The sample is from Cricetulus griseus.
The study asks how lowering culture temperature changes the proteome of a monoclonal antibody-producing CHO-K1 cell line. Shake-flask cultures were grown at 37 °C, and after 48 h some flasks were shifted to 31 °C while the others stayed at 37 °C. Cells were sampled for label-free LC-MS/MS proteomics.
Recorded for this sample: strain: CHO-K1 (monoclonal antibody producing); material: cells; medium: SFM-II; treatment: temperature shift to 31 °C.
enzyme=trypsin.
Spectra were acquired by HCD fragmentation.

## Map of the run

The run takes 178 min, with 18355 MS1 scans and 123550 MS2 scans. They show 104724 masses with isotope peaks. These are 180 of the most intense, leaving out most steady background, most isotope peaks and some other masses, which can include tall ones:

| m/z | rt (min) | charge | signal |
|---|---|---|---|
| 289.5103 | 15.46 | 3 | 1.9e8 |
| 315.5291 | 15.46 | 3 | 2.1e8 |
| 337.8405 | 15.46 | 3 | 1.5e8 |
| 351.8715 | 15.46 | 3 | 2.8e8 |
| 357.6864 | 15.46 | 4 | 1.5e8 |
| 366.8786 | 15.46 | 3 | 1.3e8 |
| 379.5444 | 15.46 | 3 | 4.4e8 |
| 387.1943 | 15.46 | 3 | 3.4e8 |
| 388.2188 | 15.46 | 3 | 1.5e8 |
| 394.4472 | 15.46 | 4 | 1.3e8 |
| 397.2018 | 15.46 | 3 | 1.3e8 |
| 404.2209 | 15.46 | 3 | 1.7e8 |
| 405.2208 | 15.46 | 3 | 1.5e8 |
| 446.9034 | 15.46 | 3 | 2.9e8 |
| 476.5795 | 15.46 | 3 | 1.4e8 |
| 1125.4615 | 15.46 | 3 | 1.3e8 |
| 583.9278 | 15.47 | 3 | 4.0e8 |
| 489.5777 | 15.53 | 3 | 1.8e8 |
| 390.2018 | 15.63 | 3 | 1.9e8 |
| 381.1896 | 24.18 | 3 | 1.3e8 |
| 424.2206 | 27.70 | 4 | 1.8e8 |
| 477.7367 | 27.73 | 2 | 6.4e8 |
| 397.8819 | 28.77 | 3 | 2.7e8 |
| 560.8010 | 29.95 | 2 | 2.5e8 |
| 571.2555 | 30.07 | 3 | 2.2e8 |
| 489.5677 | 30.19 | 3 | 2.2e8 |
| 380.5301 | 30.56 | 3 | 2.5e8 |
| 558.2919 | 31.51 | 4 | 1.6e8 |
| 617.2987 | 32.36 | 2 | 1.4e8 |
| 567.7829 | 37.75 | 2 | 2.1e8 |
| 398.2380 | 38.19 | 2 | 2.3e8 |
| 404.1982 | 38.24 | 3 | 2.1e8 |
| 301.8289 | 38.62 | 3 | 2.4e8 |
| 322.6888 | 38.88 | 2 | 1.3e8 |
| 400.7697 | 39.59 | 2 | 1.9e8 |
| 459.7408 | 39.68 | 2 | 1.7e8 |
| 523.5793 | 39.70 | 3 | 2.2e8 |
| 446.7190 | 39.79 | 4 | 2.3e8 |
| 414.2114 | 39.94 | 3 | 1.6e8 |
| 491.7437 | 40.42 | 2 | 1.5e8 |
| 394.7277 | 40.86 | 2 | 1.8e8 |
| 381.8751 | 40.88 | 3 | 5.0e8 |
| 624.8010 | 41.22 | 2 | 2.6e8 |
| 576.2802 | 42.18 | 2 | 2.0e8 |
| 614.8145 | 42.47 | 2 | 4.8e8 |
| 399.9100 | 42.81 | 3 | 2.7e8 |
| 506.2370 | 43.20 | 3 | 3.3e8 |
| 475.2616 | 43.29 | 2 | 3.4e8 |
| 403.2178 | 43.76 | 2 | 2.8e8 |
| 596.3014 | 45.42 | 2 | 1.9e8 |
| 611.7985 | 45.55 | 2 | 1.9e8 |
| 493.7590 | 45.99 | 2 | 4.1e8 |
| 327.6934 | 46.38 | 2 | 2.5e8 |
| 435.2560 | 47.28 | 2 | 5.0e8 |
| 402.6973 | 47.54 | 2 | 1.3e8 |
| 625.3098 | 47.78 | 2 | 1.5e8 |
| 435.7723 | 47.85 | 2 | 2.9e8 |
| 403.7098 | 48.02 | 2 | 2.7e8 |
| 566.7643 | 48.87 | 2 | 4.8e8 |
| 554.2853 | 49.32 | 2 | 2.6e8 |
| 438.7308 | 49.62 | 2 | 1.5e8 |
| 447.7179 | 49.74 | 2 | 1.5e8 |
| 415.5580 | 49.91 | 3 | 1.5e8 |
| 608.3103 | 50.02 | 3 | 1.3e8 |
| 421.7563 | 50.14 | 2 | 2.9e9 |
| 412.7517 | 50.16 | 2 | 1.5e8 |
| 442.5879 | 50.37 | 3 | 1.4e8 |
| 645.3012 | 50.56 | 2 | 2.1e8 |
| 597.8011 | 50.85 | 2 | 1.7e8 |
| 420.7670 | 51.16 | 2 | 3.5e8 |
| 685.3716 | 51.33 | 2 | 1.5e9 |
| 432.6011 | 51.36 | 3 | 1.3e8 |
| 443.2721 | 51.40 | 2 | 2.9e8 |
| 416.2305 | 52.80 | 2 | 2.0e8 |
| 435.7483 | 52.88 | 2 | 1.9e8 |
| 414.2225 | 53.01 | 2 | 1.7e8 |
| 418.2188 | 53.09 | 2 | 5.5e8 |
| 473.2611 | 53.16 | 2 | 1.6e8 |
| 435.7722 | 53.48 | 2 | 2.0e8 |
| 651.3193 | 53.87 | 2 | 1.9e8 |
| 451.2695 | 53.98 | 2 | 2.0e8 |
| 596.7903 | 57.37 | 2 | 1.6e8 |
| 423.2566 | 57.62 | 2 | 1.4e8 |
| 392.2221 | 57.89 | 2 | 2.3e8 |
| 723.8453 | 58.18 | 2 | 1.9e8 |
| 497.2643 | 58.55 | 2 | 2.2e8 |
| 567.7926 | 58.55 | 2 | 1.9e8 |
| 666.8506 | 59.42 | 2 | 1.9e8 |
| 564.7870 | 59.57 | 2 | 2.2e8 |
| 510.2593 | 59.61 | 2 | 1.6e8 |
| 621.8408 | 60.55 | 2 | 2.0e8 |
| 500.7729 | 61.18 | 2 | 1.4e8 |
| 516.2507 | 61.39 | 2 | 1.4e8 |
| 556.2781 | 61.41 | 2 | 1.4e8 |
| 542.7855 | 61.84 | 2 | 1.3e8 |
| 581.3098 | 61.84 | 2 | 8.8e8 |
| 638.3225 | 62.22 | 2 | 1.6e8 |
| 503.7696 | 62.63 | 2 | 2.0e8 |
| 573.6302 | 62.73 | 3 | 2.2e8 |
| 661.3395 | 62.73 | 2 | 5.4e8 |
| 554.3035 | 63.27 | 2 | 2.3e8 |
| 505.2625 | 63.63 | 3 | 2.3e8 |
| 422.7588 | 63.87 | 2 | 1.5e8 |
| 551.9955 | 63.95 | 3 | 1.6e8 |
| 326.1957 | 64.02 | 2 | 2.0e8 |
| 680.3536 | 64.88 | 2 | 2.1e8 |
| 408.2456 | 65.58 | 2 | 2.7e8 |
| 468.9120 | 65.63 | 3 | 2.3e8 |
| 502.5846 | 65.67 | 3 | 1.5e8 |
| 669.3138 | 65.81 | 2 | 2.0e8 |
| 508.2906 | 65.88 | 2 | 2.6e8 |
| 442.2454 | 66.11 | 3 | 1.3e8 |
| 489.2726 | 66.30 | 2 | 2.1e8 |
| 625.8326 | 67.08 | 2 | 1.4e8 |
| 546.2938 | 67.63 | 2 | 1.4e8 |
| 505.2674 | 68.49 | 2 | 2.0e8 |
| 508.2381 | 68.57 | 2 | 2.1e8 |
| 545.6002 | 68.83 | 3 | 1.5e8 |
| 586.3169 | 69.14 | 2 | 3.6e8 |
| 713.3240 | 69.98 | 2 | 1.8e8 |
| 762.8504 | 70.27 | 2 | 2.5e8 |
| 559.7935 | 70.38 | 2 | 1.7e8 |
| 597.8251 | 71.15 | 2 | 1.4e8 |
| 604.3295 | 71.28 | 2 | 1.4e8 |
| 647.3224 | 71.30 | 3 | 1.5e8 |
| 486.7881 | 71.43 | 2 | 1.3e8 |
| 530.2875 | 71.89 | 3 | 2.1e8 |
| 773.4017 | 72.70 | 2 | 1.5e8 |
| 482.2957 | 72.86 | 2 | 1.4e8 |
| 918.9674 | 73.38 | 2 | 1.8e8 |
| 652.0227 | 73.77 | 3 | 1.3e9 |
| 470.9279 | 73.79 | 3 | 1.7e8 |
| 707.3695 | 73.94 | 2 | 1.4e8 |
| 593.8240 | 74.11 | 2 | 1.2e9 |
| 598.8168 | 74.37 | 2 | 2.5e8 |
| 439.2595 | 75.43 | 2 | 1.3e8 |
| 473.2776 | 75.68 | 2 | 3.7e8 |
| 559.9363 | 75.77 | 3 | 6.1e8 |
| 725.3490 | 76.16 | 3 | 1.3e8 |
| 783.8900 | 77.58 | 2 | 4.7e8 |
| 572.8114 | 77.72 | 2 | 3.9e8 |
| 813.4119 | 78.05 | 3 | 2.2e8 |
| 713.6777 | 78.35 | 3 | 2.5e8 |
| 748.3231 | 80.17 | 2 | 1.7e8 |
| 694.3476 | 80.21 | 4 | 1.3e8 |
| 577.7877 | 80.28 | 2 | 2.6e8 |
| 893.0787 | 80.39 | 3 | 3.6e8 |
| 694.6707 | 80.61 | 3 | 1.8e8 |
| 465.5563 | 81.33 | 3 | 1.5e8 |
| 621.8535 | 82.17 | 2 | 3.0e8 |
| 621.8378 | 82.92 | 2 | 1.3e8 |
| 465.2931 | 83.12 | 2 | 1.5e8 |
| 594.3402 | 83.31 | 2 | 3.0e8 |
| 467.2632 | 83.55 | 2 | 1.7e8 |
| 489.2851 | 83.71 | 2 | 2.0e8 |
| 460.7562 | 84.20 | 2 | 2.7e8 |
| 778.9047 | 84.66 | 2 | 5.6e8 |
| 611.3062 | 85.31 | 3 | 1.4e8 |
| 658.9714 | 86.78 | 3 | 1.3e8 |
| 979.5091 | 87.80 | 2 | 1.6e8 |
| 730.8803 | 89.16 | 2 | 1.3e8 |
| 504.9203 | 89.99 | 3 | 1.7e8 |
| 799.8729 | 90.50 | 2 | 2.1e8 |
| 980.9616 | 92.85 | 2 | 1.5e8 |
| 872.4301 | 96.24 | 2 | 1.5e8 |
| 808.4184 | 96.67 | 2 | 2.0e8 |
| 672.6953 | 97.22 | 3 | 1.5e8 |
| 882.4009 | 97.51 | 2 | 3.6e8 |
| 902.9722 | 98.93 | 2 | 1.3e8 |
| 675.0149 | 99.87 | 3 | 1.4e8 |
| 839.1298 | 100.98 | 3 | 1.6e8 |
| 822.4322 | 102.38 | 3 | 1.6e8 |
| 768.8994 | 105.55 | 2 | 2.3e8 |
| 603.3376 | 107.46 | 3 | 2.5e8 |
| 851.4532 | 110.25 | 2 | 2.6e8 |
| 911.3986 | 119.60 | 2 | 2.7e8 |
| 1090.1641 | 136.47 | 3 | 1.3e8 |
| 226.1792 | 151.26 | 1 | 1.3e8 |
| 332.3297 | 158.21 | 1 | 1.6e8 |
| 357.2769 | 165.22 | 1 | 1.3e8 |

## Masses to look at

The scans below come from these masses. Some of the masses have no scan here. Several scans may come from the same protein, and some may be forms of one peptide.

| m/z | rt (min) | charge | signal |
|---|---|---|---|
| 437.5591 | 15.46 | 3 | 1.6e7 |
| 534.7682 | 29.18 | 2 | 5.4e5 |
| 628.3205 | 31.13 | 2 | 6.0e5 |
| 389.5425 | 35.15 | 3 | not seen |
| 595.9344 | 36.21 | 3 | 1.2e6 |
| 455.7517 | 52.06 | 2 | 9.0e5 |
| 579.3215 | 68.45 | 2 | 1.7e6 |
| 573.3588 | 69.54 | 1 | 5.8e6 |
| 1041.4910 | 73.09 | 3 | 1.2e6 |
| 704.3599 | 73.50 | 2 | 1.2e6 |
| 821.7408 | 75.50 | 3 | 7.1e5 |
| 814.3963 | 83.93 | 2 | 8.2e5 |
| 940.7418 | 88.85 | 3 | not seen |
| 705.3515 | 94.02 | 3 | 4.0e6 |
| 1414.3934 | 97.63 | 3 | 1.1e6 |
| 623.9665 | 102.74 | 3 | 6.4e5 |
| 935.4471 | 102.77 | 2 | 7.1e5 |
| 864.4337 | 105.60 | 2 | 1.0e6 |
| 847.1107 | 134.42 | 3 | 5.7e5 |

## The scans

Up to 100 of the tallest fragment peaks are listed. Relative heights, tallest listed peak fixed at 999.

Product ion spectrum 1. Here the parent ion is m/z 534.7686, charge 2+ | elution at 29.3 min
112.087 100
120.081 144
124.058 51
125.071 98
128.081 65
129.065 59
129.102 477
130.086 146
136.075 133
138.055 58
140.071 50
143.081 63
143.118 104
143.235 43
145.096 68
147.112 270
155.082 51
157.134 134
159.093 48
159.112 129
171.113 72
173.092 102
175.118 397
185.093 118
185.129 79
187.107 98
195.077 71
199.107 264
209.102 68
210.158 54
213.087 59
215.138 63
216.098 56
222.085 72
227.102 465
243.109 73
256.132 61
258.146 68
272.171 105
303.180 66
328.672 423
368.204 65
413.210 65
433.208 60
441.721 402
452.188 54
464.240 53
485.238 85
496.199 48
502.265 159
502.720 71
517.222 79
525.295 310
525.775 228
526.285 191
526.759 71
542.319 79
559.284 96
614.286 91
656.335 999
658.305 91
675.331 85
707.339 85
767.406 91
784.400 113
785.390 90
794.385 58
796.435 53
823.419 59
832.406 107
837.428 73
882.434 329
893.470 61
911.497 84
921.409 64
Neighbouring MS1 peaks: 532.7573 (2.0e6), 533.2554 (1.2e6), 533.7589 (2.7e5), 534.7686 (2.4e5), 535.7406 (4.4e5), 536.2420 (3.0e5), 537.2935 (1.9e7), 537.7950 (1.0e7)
Explained peaks: 175.118 (y1) | 559.284 (y5) | 656.335 (y6) | 328.672 (y6^2+) | 785.390 (y7) | 882.434 (y8) | 441.721 (y8^2+) | 485.238 (y9^2+) | 187.107 (b2) | 413.210 (b4) | 433.208 (y8-NH3^2+) | 159.112 (a2) | 525.775 (parent-H2O^2+) | 256.132 (PTG internal) | 112.087 (imm(R-NH3))
Ranking:
* VSPEPTGPER 99%

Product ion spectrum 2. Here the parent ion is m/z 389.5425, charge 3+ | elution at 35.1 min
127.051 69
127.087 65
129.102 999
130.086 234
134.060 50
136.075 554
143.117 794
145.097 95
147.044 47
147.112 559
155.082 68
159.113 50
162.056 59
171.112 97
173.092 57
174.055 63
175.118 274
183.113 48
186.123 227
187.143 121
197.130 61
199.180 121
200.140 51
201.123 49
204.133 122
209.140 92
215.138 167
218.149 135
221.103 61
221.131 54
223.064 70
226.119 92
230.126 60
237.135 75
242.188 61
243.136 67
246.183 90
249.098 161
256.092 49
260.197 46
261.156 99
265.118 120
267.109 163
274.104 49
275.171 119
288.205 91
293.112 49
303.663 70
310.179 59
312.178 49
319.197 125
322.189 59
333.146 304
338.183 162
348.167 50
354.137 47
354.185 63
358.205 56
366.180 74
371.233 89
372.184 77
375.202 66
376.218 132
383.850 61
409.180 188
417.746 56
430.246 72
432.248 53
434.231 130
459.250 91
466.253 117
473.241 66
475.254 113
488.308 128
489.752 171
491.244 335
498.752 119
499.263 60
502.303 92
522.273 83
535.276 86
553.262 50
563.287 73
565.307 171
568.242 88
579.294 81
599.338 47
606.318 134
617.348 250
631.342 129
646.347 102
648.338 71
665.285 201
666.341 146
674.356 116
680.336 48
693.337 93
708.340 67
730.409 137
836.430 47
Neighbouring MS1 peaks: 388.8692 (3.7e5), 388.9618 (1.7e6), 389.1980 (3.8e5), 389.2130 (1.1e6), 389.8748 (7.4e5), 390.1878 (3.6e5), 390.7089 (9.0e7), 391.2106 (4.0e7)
Explained peaks: 147.112 (y1) | 261.156 (y2) | 502.303 (y4) | 631.342 (y5) | 730.409 (y6) | 434.231 (y7^2+) | 498.752 (y8^2+) | 171.112 (b2) | 129.102 (y1-H2O) | 130.086 (y1-NH3) | 372.184 (y3-NH3) | 243.136 (y4-NH3^2+) | 489.752 (y8-H2O^2+) | 143.117 (a2)
Ranking:
* GLEHVELQNK 99%

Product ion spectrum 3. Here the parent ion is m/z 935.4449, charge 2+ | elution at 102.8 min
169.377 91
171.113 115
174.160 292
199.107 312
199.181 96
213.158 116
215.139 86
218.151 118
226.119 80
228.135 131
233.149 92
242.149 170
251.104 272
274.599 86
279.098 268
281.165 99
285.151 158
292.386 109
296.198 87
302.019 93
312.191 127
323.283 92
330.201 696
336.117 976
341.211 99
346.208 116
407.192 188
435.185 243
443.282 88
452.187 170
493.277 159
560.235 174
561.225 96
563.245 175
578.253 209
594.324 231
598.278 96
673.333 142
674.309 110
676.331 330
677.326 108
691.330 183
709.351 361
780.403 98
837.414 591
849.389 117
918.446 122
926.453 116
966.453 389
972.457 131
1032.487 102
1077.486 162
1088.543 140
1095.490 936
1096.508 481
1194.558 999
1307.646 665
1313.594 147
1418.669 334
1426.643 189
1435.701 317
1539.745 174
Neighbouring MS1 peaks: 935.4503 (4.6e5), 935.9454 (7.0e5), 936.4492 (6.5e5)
Explained peaks: 218.151 (y2) | 346.208 (y3) | 493.277 (y4) | 594.324 (y5) | 709.351 (y6) | 837.414 (y8) | 966.453 (y9) | 1095.490 (y10) | 1194.558 (y11) | 1307.646 (y12) | 1435.701 (y13) | 279.098 (b2) | 336.117 (b3) | 435.185 (b4) | 563.245 (b5) | 676.331 (b6) | 691.330 (y6-H2O) | 1077.486 (y10-H2O) | 1418.669 (y13-NH3) | 251.104 (a2) | 407.192 (a4) | 926.453 (parent-H2O^2+) | 213.158 (LV internal) | 228.135 (VQ internal) | 242.149 (QL internal)
Ranking:
* DYGVQLVEEGADTFQAK 99%

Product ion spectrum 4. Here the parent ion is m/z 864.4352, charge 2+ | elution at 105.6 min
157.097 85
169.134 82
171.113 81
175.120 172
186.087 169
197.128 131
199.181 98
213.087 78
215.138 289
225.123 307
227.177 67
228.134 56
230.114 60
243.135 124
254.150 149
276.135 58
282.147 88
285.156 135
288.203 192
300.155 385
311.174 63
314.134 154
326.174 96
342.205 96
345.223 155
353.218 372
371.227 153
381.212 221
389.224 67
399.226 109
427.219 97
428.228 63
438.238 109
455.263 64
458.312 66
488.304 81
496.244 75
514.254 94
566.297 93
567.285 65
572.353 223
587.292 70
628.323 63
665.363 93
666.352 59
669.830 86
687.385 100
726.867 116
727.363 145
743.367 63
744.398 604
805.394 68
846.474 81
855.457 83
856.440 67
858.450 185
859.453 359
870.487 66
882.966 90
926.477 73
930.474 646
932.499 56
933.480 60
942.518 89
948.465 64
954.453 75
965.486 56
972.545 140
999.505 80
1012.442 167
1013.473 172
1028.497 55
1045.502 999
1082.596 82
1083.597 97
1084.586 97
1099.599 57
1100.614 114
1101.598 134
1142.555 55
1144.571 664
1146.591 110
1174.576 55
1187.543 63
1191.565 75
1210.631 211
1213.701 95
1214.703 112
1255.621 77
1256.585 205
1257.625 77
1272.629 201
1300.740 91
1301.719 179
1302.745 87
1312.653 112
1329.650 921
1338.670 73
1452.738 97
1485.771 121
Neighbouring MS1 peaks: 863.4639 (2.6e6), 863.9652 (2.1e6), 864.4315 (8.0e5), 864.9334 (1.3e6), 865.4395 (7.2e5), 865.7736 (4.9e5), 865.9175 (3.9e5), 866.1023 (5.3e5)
Explained peaks: 175.120 (y1) | 288.203 (y2) | 345.223 (y3) | 458.312 (y4) | 572.353 (y5) | 687.385 (y6) | 744.398 (y7) | 930.474 (y8) | 1045.502 (y9) | 1144.571 (y10) | 1272.629 (y11) | 1329.650 (y12) | 1485.771 (y14) | 743.367 (y14^2+) | 243.135 (b2) | 300.155 (b3) | 399.226 (b4) | 727.363 (y7-NH3) | 1028.497 (y9-NH3) | 514.254 (y9-H2O^2+) | 1255.621 (y11-NH3) | 1312.653 (y12-NH3) | 225.123 (b2-H2O) | 282.147 (b3-H2O) | 381.212 (b4-H2O) | 438.238 (b5-H2O) | 566.297 (b6-H2O) | 567.285 (b6-NH3) | 665.363 (b7-H2O) | 666.352 (b7-NH3) | 215.138 (a2) | 371.227 (a4) | 157.097 (GV internal) | 171.113 (LG internal) | 186.087 (GQ internal) | 228.134 (QV internal) | 285.156 (VGQ internal)
Ranking:
* ELGVGQVDWGDNLGLR 99%
Looks chimeric with: TPDLSIQLPSADLEVK/2 at m/z 863.46, with 314.134 (b3) | 427.219 (b4) | 488.304 (y4) | 858.450 (y8) | 1099.599 (y10)

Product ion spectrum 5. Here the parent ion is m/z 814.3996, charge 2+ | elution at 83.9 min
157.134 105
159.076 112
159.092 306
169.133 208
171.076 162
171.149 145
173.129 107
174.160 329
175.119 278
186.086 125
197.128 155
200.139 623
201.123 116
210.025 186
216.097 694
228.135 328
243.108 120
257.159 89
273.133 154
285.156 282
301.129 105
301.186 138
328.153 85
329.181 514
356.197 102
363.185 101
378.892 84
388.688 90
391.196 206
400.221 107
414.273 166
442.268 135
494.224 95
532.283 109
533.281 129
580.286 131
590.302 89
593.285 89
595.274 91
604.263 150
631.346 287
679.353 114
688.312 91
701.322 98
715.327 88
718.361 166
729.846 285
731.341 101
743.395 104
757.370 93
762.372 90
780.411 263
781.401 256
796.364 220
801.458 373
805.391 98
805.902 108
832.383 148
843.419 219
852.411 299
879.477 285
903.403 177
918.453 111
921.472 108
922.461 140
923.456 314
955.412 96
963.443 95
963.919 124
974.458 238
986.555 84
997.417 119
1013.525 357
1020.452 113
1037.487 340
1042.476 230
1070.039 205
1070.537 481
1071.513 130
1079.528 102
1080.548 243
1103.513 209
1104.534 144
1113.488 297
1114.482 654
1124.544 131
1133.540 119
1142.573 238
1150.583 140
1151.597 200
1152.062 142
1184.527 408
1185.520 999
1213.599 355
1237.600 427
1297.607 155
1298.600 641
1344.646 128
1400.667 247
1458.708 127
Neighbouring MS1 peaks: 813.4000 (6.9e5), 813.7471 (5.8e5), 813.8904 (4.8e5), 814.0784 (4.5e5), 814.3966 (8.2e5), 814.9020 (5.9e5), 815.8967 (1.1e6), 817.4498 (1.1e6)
Explained peaks: 363.185 (y3) | 494.224 (y4) | 595.274 (y5) | 852.411 (y8) | 923.456 (y9) | 1037.487 (y10) | 1150.583 (y11) | 1237.600 (y12) | 1400.667 (y13) | 757.370 (y14^2+) | 228.135 (b2) | 391.196 (b3) | 1020.452 (y10-NH3) | 1133.540 (y11-NH3) | 903.403 (b9-NH3) | 200.139 (a2) | 805.391 (parent-H2O^2+)
Ranking:
* NLYSLNAGSLTMSEK 99%

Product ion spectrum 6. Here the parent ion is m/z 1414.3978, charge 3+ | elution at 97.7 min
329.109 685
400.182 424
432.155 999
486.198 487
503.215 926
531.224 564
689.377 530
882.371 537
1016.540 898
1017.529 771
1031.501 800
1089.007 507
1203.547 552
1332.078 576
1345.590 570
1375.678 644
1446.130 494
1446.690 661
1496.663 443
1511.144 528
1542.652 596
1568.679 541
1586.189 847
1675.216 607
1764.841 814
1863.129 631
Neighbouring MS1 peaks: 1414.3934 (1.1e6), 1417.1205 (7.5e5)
Explained peaks: no assignments
Ranking: unassigned

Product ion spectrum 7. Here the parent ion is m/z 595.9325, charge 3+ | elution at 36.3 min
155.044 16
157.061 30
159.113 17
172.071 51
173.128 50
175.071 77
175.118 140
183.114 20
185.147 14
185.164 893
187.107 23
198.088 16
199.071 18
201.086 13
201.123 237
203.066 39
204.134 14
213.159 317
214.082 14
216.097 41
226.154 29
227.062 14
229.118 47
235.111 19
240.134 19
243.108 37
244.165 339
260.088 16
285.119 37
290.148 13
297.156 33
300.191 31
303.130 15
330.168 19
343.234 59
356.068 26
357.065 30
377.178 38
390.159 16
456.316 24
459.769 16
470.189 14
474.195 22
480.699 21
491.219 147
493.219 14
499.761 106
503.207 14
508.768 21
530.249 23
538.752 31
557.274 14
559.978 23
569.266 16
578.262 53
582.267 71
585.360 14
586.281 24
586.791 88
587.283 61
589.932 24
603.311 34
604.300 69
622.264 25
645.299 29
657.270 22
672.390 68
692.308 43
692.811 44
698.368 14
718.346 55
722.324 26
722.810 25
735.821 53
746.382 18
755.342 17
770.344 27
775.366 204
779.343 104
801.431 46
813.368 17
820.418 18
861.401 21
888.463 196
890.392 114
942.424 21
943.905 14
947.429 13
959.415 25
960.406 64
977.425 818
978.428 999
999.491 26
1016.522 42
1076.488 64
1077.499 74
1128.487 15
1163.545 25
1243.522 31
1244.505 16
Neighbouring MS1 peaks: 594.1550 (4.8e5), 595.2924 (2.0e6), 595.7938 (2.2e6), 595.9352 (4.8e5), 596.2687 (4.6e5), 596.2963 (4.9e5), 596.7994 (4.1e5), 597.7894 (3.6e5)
Explained peaks: 175.118 (y1) | 290.148 (y2) | 746.382 (y6) | 861.401 (y7) | 1076.488 (y9) | 538.752 (y9^2+) | 1163.545 (y10) | 582.267 (y10^2+) | 692.308 (y12^2+) | 735.821 (y13^2+) | 779.343 (y14^2+) | 229.118 (b2) | 530.249 (y9-NH3^2+) | 770.344 (y14-H2O^2+) | 201.123 (a2) | 589.932 (parent-H2O^3+) | 692.811 (y12^2+ M+1) | 1077.499 (y9 M+1)
Ranking:
* DLSSGYSSQDAEKQDR 90%
Looks chimeric with: SSQSESEIVPK/2 at m/z 595.80, with 175.071 (b2) | 244.165 (y2) | 303.130 (b3) | 343.234 (y3) | 390.159 (b4) | 456.316 (y4) | 585.360 (y5) | 672.390 (y6) | 801.431 (y7) | 888.463 (y8) | 947.429 (b9) | 1016.522 (y9)

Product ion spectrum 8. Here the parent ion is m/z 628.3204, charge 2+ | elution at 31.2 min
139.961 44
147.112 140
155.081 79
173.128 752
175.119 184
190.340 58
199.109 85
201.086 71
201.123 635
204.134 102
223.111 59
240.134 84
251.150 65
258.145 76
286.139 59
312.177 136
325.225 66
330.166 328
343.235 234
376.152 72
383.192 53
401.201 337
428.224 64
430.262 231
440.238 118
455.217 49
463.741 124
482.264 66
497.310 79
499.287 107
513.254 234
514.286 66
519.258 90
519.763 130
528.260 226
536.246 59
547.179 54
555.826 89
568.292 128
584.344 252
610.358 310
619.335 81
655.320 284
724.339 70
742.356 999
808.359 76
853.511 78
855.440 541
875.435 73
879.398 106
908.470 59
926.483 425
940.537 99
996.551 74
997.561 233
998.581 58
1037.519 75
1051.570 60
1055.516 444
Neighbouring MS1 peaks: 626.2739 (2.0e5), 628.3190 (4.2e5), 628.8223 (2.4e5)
Explained peaks: 175.119 (y1) | 312.177 (y2) | 440.238 (y3) | 568.292 (y4) | 655.320 (y5) | 742.356 (y6) | 855.440 (y7) | 428.224 (y7^2+) | 926.483 (y8) | 463.741 (y8^2+) | 1055.516 (y9) | 528.260 (y9^2+) | 201.123 (b2) | 330.166 (b3) | 401.201 (b4) | 514.286 (b5) | 724.339 (y6-H2O) | 908.470 (y8-H2O) | 1037.519 (y9-H2O) | 519.258 (y9-H2O^2+) | 383.192 (b4-H2O) | 173.128 (a2) | 201.086 (EA internal)
Ranking:
* SLEALSSQQHR 99%

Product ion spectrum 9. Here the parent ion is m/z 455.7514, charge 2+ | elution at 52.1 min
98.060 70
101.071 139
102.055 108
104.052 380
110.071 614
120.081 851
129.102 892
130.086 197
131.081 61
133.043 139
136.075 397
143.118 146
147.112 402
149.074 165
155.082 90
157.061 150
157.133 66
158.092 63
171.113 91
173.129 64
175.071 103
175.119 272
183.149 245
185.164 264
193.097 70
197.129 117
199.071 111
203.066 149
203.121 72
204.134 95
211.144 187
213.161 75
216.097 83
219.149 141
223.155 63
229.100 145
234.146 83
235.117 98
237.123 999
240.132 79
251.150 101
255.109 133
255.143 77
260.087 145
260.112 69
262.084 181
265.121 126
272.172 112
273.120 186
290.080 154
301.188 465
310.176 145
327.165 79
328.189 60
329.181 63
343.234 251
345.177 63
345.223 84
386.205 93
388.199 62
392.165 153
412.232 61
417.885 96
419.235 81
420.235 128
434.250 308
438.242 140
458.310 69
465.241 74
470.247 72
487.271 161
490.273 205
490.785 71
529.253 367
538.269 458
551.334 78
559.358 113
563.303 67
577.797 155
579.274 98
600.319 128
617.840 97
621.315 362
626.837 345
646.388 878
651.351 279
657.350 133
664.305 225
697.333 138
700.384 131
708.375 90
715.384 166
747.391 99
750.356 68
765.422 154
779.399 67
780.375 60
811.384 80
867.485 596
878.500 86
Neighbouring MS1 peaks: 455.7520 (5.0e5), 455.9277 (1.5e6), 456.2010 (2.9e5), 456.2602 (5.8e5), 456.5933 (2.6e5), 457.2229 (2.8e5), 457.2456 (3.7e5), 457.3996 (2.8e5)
Explained peaks: 175.119 (y1) | 345.223 (y3) | 458.310 (y4) | 559.358 (y5) | 646.388 (y6) | 265.121 (b2) | 158.092 (y1-NH3) | 237.123 (a2) | 136.075 (imm(Y))
Ranking:
* TYSTLGLR 99%
Looks chimeric with: KQMVIDVLHPGK/3 at m/z 455.59, with 147.112 (y1) | 204.134 (y2) | 301.188 (y3) | 388.199 (b3) | 487.271 (b4) | 551.334 (y5) | 715.384 (b6) | 765.422 (y7)

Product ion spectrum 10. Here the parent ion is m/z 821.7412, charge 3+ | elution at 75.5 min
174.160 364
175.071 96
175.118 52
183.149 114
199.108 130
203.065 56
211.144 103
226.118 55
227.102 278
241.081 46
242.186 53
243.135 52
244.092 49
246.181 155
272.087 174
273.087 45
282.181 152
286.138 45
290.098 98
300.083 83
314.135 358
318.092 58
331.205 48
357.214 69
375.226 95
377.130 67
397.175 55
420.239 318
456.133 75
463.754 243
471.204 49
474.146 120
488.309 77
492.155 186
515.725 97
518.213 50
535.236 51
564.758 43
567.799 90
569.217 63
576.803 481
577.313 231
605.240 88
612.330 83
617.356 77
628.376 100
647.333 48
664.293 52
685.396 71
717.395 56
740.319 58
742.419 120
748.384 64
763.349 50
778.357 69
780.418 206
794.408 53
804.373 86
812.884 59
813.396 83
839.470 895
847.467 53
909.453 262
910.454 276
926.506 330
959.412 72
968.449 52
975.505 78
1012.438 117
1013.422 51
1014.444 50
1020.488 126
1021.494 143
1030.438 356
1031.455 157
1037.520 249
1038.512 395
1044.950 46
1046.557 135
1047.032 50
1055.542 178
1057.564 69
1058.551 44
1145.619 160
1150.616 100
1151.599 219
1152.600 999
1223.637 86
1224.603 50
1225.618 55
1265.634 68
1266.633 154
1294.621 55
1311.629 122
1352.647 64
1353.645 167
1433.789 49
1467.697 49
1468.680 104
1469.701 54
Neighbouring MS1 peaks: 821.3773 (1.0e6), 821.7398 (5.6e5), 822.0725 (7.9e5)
Explained peaks: 175.118 (y1) | 331.205 (y3) | 628.376 (y6) | 685.396 (y7) | 742.419 (y8) | 839.470 (y9) | 420.239 (y9^2+) | 926.506 (y10) | 463.754 (y10^2+) | 1055.542 (y11) | 1152.600 (y12) | 576.803 (y12^2+) | 1223.637 (y13) | 612.330 (y13^2+) | 1433.789 (y15) | 717.395 (y15^2+) | 959.412 (b10) | 1030.438 (b11) | 1311.629 (b14) | 1038.512 (y11-NH3) | 567.799 (y12-H2O^2+) | 241.081 (b2-H2O) | 397.175 (b4-H2O) | 740.319 (b7-H2O) | 1012.438 (b11-H2O) | 1013.422 (b11-NH3) | 183.149 (PL-CO internal) | 199.108 (PE-CO internal) | 211.144 (PL internal) | 226.118 (GAP internal) | 227.102 (PE internal) | 282.181 (APL internal) | 286.138 (EGV internal) | 314.135 (PES internal) | 357.214 (ISGV internal)
Ranking:
* EEGVSQQGSGAPLAPESPGGPISGVR 90%

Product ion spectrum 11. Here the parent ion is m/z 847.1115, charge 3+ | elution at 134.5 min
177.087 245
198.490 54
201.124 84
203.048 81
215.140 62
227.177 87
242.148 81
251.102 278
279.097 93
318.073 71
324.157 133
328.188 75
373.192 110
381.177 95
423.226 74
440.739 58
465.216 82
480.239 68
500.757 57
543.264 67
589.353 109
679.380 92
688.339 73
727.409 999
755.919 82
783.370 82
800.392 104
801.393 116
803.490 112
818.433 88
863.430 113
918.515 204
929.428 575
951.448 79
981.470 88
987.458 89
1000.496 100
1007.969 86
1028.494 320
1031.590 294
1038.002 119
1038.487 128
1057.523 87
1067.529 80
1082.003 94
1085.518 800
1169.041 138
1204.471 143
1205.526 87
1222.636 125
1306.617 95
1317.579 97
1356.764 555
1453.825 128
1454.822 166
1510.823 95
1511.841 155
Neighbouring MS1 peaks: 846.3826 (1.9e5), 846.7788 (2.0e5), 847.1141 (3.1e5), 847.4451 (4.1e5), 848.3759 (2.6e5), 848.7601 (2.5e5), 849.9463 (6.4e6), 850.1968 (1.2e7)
Explained peaks: 589.353 (y5) | 803.490 (y7) | 918.515 (y8) | 1031.590 (y9) | 1356.764 (y12) | 1453.825 (y13) | 727.409 (y13^2+) | 1510.823 (y14) | 755.919 (y14^2+) | 800.392 (b8) | 929.428 (b9) | 465.216 (b9^2+) | 1028.494 (b10) | 1085.518 (b11) | 543.264 (b11^2+) | 783.370 (b8-NH3) | 1067.529 (b11-H2O) | 1000.496 (a10) | 1057.523 (a11) | 201.124 (LS internal) | 215.140 (TL internal) | 227.177 (LL internal) | 324.157 (PPE internal) | 328.188 (VLD internal) | 381.177 (GPPE internal) | 801.393 (b8 M+1) | 1454.822 (y13 M+1)
Ranking:
* ATGRDEGLEVGPPEVLDTLSELLK isolated at M+1 90%

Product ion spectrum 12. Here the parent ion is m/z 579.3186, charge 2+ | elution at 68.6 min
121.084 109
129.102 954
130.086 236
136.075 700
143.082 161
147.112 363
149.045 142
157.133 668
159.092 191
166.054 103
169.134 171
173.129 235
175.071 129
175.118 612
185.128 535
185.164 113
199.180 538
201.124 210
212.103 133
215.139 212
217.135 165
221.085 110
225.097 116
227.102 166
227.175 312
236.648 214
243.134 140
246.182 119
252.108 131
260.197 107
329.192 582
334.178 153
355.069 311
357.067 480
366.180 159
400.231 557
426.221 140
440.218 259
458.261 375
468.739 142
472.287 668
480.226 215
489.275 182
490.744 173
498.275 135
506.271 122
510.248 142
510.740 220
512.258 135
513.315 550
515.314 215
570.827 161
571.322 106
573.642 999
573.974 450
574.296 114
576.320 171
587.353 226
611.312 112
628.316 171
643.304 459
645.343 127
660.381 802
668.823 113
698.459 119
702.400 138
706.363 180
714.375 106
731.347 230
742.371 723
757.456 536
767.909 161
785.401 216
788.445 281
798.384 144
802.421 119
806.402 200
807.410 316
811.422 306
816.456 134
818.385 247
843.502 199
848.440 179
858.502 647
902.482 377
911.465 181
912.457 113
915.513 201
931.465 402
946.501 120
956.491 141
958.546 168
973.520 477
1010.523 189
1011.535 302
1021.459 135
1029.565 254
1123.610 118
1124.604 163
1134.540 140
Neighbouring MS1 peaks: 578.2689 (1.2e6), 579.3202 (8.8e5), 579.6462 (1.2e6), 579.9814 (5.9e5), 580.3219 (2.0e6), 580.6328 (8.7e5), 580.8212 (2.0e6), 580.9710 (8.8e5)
Explained peaks: 175.118 (y1) | 329.192 (y3) | 400.231 (y4) | 513.315 (y5) | 660.381 (y6) | 788.445 (y7) | 902.482 (y8) | 973.520 (y9) | 185.128 (b2) | 498.275 (b5) | 645.343 (b6) | 956.491 (y9-NH3) | 628.316 (b6-NH3) | 157.133 (a2)
Ranking:
* ALANQFLAPGR 90%
Looks chimeric with: LRDEEVHTGLGELLR/3 at m/z 579.65, with 587.353 (y5) | 643.304 (b5) | 742.371 (b6) | 757.456 (y7) | 858.502 (y8)

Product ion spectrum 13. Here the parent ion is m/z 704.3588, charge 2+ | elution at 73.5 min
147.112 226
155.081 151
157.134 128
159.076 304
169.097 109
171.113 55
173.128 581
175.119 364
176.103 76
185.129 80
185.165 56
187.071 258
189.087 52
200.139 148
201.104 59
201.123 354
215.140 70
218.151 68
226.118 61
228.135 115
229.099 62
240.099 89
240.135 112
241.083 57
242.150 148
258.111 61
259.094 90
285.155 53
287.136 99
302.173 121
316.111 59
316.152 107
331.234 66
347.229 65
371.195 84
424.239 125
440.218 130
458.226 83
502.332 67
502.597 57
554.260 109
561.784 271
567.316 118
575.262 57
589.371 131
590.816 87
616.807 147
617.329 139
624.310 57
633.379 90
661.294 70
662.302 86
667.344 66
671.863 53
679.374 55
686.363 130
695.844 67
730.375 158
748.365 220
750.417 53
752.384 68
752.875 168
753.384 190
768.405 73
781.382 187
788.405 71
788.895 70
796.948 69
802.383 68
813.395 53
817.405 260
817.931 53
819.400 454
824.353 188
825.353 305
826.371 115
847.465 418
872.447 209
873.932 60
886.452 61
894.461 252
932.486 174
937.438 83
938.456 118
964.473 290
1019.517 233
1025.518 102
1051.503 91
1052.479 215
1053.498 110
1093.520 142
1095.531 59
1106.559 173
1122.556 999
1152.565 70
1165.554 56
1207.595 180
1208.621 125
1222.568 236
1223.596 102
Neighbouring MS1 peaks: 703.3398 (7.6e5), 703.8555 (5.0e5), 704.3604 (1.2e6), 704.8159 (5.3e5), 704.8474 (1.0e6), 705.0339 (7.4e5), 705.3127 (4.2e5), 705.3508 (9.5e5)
Explained peaks: 147.112 (y1) | 218.151 (y2) | 331.234 (y3) | 617.329 (y6) | 748.365 (y7) | 819.400 (y8) | 932.486 (y9) | 1019.517 (y10) | 1106.559 (y11) | 1207.595 (y12) | 201.123 (b2) | 302.173 (b3) | 200.139 (y2-H2O) | 802.383 (y8-NH3) | 371.195 (b4-H2O) | 458.226 (b5-H2O) | 173.128 (a2) | 695.844 (parent-NH3^2+)
Ranking:
* SLTSSLAMNGDLAK 99%
Looks chimeric with: TGQPMINLYTDR/2 at m/z 704.84, with 159.076 (b2) | 175.119 (y1) | 287.136 (b3) | 554.260 (y4) | 667.344 (y5) | 781.382 (y6) | 894.461 (y7) | 1122.556 (y9)

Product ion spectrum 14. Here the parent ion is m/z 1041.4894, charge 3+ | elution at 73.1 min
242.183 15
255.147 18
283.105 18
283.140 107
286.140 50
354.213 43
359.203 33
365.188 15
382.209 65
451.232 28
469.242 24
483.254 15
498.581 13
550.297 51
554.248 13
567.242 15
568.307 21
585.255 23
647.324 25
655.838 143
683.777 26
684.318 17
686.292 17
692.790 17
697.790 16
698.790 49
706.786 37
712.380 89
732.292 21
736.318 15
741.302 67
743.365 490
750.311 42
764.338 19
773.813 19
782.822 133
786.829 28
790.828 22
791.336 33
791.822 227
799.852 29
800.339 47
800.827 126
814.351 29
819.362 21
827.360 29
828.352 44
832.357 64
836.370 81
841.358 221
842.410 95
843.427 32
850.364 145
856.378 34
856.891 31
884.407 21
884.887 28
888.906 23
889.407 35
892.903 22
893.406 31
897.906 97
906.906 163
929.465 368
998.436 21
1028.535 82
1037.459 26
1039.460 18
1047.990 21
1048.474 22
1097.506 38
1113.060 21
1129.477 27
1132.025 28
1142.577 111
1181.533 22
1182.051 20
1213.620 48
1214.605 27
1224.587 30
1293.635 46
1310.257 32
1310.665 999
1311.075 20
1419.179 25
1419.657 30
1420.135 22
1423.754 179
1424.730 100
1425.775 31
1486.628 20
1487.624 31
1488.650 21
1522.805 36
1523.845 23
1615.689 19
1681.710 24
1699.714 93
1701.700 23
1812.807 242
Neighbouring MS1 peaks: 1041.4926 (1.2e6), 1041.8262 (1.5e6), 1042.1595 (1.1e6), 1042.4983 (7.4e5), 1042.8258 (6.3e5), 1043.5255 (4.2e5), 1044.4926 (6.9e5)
Explained peaks: 359.203 (y3) | 743.365 (y7) | 929.465 (y9) | 1028.535 (y10) | 1142.577 (y11) | 1213.620 (y12) | 1310.665 (y13) | 655.838 (y13^2+) | 1423.754 (y14) | 712.380 (y14^2+) | 1522.805 (y15) | 1419.179 (y28^2+) | 286.140 (b3) | 585.255 (b6) | 684.318 (b7) | 1037.459 (b10) | 706.786 (b14^2+) | 750.311 (b15^2+) | 800.827 (b16^2+) | 1699.714 (b17) | 850.364 (b17^2+) | 1812.807 (b18) | 906.906 (b18^2+) | 1097.506 (b22^2+) | 255.147 (y2-NH3) | 1293.635 (y13-NH3) | 647.324 (y13-NH3^2+) | 567.242 (b6-H2O) | 697.790 (b14-H2O^2+) | 741.302 (b15-H2O^2+) | 791.822 (b16-H2O^2+) | 1681.710 (b17-H2O) | 841.358 (b17-H2O^2+) | 897.906 (b18-H2O^2+) | 1039.460 (b21-NH3^2+) | 1132.025 (b23-H2O^2+) | 1181.533 (b24-H2O^2+) | 1182.051 (b24-NH3^2+) | 283.140 (PAN internal) | 382.209 (PANV internal) | 469.242 (PANVS internal) | 568.307 (PANVSV internal)
Ranking:
* TPSPDSVSEHGGC[Carbamidomethyl]TSTVLPANVSVPASESPR 99%

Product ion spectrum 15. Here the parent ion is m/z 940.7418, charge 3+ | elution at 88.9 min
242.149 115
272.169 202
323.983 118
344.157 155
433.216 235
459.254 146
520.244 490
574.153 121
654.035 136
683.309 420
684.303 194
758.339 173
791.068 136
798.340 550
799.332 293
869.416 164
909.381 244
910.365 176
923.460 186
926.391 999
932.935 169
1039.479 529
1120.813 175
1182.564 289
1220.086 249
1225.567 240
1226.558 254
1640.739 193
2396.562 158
Explained peaks: 433.216 (y5) | 520.244 (y6) | 683.309 (y7) | 798.340 (y8) | 926.391 (y9) | 1039.479 (y10) | 1225.567 (y11) | 344.157 (b4) | 758.339 (b8) | 909.381 (y9-NH3) | 242.149 (LQ internal)
Ranking:
* GSQASAQQDQEFGSSSWLQDYSGGGSR 90%

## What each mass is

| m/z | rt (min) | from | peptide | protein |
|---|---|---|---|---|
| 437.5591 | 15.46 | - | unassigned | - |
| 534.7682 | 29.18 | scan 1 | VSPEPTGPER | 182 kDa tankyrase-1-binding protein (G3HRJ2) |
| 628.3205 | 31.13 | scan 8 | SLEALSSQQHR | Vesicle transport protein USE1 (A0A061IMH7) |
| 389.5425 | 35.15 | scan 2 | GLEHVELQNK | Vesicle transport protein USE1 (A0A061IMH7) |
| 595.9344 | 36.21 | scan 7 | DLSSGYSSQDAEKQDR | 182 kDa tankyrase-1-binding protein (G3HRJ2) |
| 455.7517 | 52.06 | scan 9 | TYSTLGLR | 182 kDa tankyrase-1-binding protein (G3HRJ2) |
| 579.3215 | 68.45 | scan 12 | ALANQFLAPGR | Vesicle transport protein USE1 (A0A061IMH7) |
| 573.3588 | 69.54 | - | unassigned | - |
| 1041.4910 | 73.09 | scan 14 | TPSPDSVSEHGGC[Carbamidomethyl]TSTVLPANVSVPASESPR | 182 kDa tankyrase-1-binding protein (G3HRJ2) |
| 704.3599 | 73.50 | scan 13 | SLTSSLAMNGDLAK | 182 kDa tankyrase-1-binding protein (G3HRJ2) |
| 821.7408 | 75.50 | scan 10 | EEGVSQQGSGAPLAPESPGGPISGVR | 182 kDa tankyrase-1-binding protein (G3HRJ2) |
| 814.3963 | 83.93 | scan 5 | NLYSLNAGSLTMSEK | UGP2 |
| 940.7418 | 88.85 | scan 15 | GSQASAQQDQEFGSSSWLQDYSGGGSR | 182 kDa tankyrase-1-binding protein (G3HRJ2) |
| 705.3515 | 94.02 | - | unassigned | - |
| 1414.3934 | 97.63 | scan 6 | unassigned | - |
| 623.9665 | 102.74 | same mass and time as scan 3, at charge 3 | DYGVQLVEEGADTFQAK | Mrpl15 |
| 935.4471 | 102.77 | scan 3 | DYGVQLVEEGADTFQAK | Mrpl15 |
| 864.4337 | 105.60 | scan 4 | ELGVGQVDWGDNLGLR | 182 kDa tankyrase-1-binding protein (G3HRJ2) |
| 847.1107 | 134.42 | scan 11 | ATGRDEGLEVGPPEVLDTLSELLK isolated at M+1 | Vesicle transport protein USE1 (A0A061IMH7) |

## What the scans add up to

- Scans 1, 4, 7, 9, 10, 13, 14 and 15: 8 peptides of 182 kDa tankyrase-1-binding protein (I79_013464, G3HRJ2). These scans cover residues 189-196, 230-243, 256-286, 505-530, 654-663, 880-895, 908-934 and 1269-1284 of its 1693 residues.
- Scans 2, 8, 11 and 12: 4 peptides of Vesicle transport protein USE1 (H671_1g1656, A0A061IMH7). These scans cover residues 420-443, 1182-1191, 1463-1473 and 2050-2060 of its 2356 residues.